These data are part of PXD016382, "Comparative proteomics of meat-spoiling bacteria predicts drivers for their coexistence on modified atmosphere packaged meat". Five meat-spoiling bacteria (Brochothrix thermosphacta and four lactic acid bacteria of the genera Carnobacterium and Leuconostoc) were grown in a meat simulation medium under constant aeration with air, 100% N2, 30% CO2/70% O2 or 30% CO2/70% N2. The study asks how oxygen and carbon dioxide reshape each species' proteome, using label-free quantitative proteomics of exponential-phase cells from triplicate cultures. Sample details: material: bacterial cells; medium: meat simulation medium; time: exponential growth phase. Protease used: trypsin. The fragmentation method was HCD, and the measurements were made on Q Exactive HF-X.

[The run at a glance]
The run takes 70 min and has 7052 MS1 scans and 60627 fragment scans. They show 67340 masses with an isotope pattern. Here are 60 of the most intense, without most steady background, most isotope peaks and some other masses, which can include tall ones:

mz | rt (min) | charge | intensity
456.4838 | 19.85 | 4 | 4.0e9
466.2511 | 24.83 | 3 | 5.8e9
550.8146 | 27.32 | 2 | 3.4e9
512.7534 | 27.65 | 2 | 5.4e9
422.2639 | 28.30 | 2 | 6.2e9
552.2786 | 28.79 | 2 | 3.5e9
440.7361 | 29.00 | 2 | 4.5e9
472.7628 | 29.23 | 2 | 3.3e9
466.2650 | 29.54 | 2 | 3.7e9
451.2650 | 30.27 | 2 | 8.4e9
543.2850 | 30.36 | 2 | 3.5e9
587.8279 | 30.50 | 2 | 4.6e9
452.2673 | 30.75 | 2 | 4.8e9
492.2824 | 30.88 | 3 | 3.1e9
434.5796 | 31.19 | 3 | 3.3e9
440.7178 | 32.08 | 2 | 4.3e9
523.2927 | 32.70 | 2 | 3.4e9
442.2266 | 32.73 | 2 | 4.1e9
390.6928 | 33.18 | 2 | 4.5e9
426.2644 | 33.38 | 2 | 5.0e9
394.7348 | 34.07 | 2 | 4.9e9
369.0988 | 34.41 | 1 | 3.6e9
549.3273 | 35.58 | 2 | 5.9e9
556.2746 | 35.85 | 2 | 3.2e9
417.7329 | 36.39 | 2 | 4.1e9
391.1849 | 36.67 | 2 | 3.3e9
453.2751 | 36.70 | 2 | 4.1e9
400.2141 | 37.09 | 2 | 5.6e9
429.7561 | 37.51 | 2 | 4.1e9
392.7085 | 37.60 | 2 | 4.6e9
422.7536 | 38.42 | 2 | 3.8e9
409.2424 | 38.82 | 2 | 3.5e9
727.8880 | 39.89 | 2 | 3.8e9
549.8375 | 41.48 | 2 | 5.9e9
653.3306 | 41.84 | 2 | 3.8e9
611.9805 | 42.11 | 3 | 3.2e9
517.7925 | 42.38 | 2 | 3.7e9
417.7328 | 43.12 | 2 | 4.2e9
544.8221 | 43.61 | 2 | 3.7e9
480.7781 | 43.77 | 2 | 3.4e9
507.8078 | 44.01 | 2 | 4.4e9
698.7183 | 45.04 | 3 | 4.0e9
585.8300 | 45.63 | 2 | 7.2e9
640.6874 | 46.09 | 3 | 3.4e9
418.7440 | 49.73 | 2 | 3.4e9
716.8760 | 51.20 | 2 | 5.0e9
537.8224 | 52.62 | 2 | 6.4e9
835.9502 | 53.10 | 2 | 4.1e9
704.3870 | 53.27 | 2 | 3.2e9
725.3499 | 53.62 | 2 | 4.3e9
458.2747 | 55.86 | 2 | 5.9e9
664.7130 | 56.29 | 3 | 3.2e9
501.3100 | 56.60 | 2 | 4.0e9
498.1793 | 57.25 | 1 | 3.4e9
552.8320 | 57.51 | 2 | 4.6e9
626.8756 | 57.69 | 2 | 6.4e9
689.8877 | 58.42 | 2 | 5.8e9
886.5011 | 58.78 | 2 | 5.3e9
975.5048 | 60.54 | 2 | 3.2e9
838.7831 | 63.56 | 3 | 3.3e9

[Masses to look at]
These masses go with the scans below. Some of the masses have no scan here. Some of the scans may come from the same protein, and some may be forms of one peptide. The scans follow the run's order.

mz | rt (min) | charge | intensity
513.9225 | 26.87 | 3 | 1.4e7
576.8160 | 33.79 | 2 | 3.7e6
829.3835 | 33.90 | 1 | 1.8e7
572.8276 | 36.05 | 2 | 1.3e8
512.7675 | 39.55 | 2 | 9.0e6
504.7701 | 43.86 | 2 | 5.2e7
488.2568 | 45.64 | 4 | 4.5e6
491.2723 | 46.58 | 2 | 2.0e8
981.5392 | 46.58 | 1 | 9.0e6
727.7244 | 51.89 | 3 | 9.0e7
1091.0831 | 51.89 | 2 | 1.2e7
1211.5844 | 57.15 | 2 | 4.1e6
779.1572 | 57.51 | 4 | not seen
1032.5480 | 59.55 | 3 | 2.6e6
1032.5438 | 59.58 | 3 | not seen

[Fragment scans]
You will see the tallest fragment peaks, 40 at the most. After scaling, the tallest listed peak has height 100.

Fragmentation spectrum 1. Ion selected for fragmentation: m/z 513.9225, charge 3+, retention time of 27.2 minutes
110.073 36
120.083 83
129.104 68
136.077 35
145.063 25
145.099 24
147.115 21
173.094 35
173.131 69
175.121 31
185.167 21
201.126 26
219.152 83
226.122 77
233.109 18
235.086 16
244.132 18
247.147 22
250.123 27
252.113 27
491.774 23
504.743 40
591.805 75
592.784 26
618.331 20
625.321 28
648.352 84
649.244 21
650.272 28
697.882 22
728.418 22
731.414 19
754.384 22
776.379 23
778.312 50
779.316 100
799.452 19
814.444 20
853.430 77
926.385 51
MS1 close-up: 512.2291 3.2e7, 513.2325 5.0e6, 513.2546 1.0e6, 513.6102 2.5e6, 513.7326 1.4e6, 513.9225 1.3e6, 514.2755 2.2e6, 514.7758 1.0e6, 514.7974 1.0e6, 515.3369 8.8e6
Ranking:
1. NHTATHM(ox)LDQSLR - high
Protein: Alanine--tRNA ligase (alaS, A0AB35G0M1)
Fragment ions: immonium H 110.073; y1 175.121; b2-NH3 235.086; b2 252.113; y5 618.331; y6 731.414; y7-CH4SO 814.444

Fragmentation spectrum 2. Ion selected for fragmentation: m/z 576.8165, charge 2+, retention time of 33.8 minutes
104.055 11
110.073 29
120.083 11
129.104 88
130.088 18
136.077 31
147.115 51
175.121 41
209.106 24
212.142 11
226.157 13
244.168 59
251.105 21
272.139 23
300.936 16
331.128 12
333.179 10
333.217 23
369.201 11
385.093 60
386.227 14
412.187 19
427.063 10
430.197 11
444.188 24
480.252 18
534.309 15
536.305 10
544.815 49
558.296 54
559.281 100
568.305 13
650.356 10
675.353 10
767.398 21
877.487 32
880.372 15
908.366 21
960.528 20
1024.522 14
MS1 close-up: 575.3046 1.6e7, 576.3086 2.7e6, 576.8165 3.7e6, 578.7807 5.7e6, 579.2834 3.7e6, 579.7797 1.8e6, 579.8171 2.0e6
Ranking:
1. KM(ox)GAVAVFGEK - very high
Protein: Alanine--tRNA ligase (alaS, A0AB35G0M1)
Fragment ions: immonium M 104.055; immonium F 120.083; y1-H2O 129.104; y1-NH3 130.088; y1 147.115; b2-CH4SO 212.142; y3 333.179; y4 480.252; precursor-CH4SO++ 544.815; precursor-NH3++ 568.305; y6 650.356; y9 877.487; y10-CH4SO 960.528; y10 1024.522

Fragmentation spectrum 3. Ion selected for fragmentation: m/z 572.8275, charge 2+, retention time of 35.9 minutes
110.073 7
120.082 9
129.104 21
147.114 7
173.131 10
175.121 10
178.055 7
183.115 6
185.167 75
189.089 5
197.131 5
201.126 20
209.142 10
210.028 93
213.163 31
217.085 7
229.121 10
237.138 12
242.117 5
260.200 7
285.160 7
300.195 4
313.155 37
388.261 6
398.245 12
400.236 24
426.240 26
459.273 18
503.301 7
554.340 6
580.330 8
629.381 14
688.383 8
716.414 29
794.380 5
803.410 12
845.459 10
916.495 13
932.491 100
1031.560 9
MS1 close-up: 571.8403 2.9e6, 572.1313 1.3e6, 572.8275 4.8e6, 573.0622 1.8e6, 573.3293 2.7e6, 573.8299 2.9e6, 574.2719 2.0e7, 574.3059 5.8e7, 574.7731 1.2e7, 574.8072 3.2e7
Ranking:
1. IVSESGIGAGVR - very high
Protein: Alanine--tRNA ligase (alaS, A0AB35G0M1)
Fragment ions: y1 175.121; a2 185.167; int SE-CO 189.089; b2 213.163; int SE 217.085; int GAGV 285.160; b3 300.195; y5 459.273; y7 629.381; y8 716.414; y9 845.459; y10 932.491; y11 1031.560
Likely also present: EVLDNASLQR/2 at m/z 572.81, with b2 229.121; y4 503.301; y6 688.383; y7 803.410; y8 916.495

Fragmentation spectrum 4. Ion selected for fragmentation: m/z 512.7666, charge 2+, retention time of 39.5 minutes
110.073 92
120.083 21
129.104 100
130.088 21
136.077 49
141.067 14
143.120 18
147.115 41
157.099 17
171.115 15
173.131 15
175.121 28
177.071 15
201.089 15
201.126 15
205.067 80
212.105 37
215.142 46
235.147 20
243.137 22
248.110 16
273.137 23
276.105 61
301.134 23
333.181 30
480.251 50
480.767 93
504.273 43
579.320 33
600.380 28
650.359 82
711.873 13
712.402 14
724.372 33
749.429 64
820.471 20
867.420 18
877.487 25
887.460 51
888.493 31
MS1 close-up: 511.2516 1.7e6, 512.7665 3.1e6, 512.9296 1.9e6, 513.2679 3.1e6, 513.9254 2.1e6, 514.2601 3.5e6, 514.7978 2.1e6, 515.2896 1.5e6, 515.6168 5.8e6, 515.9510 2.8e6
Against scan 2, the neutral mass is about 128.10 Da lighter. Shared peaks include scan 2's y1, y3, y4, y6 and y9.
Ranking:
1. M(ox)GAVAVFGEK - very high
Protein: Alanine--tRNA ligase (alaS, A0AB35G0M1)
Fragment ions: immonium F 120.083; y1-H2O 129.104; y1-NH3 130.088; b2-CH4SO 141.067; y1 147.115; a2 177.071; b2 205.067; b3-CH4SO 212.105; a3 248.110; b3 276.105; y3 333.181; y4 480.251; precursor-CH4SO++ 480.767; y5 579.320; y6 650.359; y7 749.429; y8 820.471; y9 877.487

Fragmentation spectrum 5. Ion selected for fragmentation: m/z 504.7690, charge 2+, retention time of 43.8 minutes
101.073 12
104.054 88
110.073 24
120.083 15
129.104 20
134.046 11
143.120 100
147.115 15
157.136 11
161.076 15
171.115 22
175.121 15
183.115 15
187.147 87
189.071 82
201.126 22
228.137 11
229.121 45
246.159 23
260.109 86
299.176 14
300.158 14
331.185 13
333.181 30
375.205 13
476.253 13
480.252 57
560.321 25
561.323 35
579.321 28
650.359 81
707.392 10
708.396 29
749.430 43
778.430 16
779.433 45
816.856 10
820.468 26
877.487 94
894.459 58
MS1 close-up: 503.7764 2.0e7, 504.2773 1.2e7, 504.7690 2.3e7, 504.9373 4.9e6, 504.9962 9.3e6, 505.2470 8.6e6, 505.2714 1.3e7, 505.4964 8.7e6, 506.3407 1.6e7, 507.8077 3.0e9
Compared with scan 4, this peptide measures about 16.00 Da lighter. Recurring here: that scan's y1, y3, y4, y5, y6, y7, y8 and y9. Shifted by that mass: scan 4's b2 to 189.071, b3 to 260.109.
Ranking:
1. MGAVAVFGEK - very high
Protein: Alanine--tRNA ligase (alaS, A0AB35G0M1)
Fragment ions: immonium M 104.054; immonium F 120.083; y1-H2O 129.104; int AV-CO 143.120; y1 147.115; a2 161.076; int AV 171.115; b2 189.071; int GAV 228.137; b3 260.109; int GAVA 299.176; y3 333.181; int AVFG 375.205; y4 480.252; y5 579.321; y6 650.359; y7 749.430; y8 820.468; y9 877.487
Likely also present: IDAFSQIGR/2 at m/z 503.78, with y1 175.121; b2 229.121; b3 300.158; y5 560.321; y6 707.392; y7 778.430

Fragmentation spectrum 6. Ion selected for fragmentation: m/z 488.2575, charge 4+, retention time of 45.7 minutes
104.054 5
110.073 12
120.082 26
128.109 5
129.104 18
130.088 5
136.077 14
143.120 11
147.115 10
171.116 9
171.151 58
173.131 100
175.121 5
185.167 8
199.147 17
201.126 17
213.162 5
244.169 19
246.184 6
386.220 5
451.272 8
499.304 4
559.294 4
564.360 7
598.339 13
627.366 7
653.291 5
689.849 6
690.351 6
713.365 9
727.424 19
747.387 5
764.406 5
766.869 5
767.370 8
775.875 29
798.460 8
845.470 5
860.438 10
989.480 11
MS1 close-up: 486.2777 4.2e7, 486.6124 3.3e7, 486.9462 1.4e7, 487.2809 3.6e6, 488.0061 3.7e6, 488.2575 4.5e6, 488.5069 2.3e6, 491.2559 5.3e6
Ranking:
1. VVSIGDFNKEFDGGTHVK at M+1 - very high
Protein: Alanine--tRNA ligase (alaS, A0AB35G0M1)
Fragment ions: immonium H 110.073; immonium F 120.082; y1-H2O 129.104; y1-NH3 130.088; int IG-CO 143.120; y1 147.115; int IG 171.116; a2 171.151; int SI-CO 173.131; b2 199.147; int SI 201.126; y2 246.184; y10++ 559.294; y6 598.339; y12++ 689.849; y12++ isotope 690.351; y7 713.365; y14-H2O++ 766.869; y14-H2O++ isotope 767.370; y14++ 775.875; y8 860.438; y9 989.480

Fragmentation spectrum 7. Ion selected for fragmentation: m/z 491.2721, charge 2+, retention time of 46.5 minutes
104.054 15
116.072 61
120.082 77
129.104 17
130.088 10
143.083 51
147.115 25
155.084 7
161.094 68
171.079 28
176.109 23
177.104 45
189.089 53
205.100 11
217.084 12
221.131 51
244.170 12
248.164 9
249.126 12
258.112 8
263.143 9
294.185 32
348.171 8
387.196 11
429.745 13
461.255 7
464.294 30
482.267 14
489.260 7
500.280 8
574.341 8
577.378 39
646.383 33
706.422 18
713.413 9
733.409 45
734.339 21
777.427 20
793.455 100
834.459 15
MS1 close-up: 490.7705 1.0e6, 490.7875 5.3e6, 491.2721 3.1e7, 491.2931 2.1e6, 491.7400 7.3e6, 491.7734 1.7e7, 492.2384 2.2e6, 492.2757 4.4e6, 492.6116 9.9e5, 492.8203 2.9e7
Ranking:
1. STSELGLFK - very high
Protein: Alanine--tRNA ligase (alaS, A0AB35G0M1)
Fragment ions: immonium F 120.082; y1-H2O 129.104; y1-NH3 130.088; y1 147.115; a2 161.094; b2-H2O 171.079; b2 189.089; int SE 217.084; b3-H2O 258.112; y2 294.185; y4 464.294; precursor-H2O++ 482.267; y5 577.378; y6 706.422; y7 793.455

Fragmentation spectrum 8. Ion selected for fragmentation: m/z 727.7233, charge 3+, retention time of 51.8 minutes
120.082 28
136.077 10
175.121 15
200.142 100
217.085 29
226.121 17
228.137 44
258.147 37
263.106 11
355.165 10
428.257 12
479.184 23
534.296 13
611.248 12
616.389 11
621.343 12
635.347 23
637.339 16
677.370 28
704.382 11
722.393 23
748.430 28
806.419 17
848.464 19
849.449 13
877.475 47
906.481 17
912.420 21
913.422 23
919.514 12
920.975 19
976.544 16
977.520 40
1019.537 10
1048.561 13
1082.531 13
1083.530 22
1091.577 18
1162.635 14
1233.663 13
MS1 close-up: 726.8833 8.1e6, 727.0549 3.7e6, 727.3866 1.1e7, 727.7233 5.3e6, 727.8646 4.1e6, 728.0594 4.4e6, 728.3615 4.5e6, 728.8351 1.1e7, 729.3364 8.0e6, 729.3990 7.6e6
Ranking:
1. NIIGGDIHQAGSLVEPEYLR - high
Protein: Alanine--tRNA ligase (alaS, A0AB35G0M1)
Fragment ions: immonium Y 136.077; y1 175.121; a2 200.142; b2 228.137; int GSL 258.147; y5 677.370; y6 806.419; y17++ 920.975; y18++ 977.520; b10 1019.537; y10 1162.635; y11 1233.663
Likely also present: TDFDVELTSAGTAK/2 at m/z 727.86, with b2 217.085; b4 479.184; y6 534.296; y7 635.347; y8 748.430; y9 877.475; y10 976.544; y11 1091.577

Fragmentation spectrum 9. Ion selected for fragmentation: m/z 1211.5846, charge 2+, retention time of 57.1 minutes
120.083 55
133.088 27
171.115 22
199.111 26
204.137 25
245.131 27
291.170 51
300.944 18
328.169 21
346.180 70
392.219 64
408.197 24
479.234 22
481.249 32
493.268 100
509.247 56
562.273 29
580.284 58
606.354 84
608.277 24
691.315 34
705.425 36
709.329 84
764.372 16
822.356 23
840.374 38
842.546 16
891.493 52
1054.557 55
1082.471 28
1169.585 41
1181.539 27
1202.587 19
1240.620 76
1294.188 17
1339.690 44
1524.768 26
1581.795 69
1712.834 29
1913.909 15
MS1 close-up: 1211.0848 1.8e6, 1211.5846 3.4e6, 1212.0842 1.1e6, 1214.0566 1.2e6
Ranking:
1. TPFYAEMGGQVADYGEVLTTSGK at M+1 - very high
Protein: Alanine--tRNA ligase (alaS, A0AB35G0M1)
Fragment ions: immonium F 120.083; a2 171.115; b2 199.111; y2 204.137; int PF 245.131; y3 291.170; b3-H2O 328.169; b3 346.180; y4 392.219; int PFY 408.197; int PFYA 479.234; a4 481.249; y5 493.268; b4 509.247; b5-H2O 562.273; b5 580.284; y6 606.354; int PFYAE 608.277; b6-H2O 691.315; y7 705.425; b6 709.329; b7-H2O 822.356; b7 840.374; y9 891.493; y10 1054.557; b10 1082.471; y11 1169.585; b11 1181.539; y12 1240.620; y13 1339.690; y15 1524.768; y16 1581.795; y17 1712.834

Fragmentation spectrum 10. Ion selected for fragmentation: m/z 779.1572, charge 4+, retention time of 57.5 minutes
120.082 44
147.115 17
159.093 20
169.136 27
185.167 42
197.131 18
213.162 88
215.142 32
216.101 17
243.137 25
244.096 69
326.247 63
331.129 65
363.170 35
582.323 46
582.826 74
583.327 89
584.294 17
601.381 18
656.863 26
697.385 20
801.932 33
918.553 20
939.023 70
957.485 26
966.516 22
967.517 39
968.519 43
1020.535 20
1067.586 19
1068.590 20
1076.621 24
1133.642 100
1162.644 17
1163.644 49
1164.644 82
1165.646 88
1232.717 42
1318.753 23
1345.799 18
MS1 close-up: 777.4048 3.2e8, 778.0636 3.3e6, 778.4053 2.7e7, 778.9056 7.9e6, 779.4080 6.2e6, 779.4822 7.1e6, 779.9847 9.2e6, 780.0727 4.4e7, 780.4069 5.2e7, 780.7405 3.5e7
Ranking: no confident match

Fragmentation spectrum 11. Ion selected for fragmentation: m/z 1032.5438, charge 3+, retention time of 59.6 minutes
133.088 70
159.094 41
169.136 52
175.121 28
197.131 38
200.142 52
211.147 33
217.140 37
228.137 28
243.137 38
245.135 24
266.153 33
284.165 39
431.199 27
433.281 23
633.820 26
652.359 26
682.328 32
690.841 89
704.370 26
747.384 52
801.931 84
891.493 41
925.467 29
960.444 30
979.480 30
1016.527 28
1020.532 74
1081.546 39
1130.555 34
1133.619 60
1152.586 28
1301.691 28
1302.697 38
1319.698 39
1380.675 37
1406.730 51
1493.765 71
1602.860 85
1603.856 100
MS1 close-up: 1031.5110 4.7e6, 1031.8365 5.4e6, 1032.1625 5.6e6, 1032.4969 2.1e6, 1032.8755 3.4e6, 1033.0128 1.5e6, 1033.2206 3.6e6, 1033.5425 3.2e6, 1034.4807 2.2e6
Ranking:
1. IETLMNHEIANNLPVSWLETDIESAKK - high
Protein: Alanine--tRNA ligase (alaS, A0AB35G0M1)
Fragment ions: immonium W 159.094; int PV-CO 169.136; int PV 197.131; int AK 200.142; int LP 211.147; int LM-CO 217.140; int NL 228.137; b2 243.137; int LM 245.135; int PVS-H2O 266.153; int PVS 284.165; y4 433.281; b11++ 633.820; b12-NH3++ 682.328; b12++ 690.841; b13++ 747.384; y14++ 801.931; y8 891.493; y9 1020.532; b9 1081.546; y10 1133.619; b10 1152.586; y11-H2O 1301.691; y11-H2O isotope 1302.697; y11 1319.698; b12 1380.675; y12 1406.730; b13 1493.765; y14 1602.860; y14 isotope 1603.856

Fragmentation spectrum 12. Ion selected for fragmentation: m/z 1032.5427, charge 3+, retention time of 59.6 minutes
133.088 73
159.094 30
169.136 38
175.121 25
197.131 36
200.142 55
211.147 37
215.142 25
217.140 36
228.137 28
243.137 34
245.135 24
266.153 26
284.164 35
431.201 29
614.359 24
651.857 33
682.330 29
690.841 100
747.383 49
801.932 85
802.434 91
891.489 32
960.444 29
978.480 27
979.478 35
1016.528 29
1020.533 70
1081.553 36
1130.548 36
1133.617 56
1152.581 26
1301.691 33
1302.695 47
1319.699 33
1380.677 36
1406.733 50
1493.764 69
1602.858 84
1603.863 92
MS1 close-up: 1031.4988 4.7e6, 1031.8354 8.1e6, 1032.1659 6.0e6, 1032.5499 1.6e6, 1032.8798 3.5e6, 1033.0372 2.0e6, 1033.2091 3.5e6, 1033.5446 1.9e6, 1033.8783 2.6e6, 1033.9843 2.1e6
The same precursor as scan 11 and at about the same time. Recurring here: scan 11's b13++, y8, y9, y10, y11, y12, y14 and y14++.
Ranking:
1. IETLMNHEIANNLPVSWLETDIESAKK - high
Protein: Alanine--tRNA ligase (alaS, A0AB35G0M1)
Fragment ions: immonium W 159.094; int PV-CO 169.136; int PV 197.131; int AK 200.142; int LP 211.147; a2 215.142; int LM-CO 217.140; int NL 228.137; b2 243.137; int LM 245.135; int PVS-H2O 266.153; int PVS 284.164; b12-NH3++ 682.330; b12++ 690.841; b13++ 747.383; y14++ 801.932; y14++ isotope 802.434; y8 891.489; y9 1020.533; b9 1081.553; y10 1133.617; b10 1152.581; y11-H2O 1301.691; y11-H2O isotope 1302.695; y11 1319.699; b12 1380.677; y12 1406.733; b13 1493.764; y14 1602.858; y14 isotope 1603.863

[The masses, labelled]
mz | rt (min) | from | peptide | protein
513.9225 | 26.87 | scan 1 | NHTATHM(ox)LDQSLR | alaS
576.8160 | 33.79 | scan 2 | KM(ox)GAVAVFGEK | alaS
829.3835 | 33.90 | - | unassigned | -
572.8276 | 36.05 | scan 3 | IVSESGIGAGVR | alaS
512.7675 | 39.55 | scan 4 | M(ox)GAVAVFGEK | alaS
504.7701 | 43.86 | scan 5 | MGAVAVFGEK | alaS
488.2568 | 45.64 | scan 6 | VVSIGDFNKEFDGGTHVK at M+1 | alaS
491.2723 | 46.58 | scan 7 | STSELGLFK | alaS
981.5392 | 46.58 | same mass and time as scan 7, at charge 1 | STSELGLFK | alaS
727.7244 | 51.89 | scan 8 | NIIGGDIHQAGSLVEPEYLR | alaS
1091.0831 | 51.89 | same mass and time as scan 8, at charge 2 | NIIGGDIHQAGSLVEPEYLR | alaS
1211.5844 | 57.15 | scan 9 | TPFYAEMGGQVADYGEVLTTSGK at M+1 | alaS
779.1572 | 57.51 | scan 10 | unassigned | -
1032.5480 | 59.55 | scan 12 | IETLMNHEIANNLPVSWLETDIESAKK | alaS
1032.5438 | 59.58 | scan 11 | IETLMNHEIANNLPVSWLETDIESAKK | alaS

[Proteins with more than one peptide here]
- Scans 1, 2, 3, 4, 5, 6, 7, 8, 9, 11 and 12: 9 peptides of Alanine--tRNA ligase (alaS, A0AB35G0M1). These scans cover residues 511-533, 580-612, 629-665 and 672-710 of its 893 residues.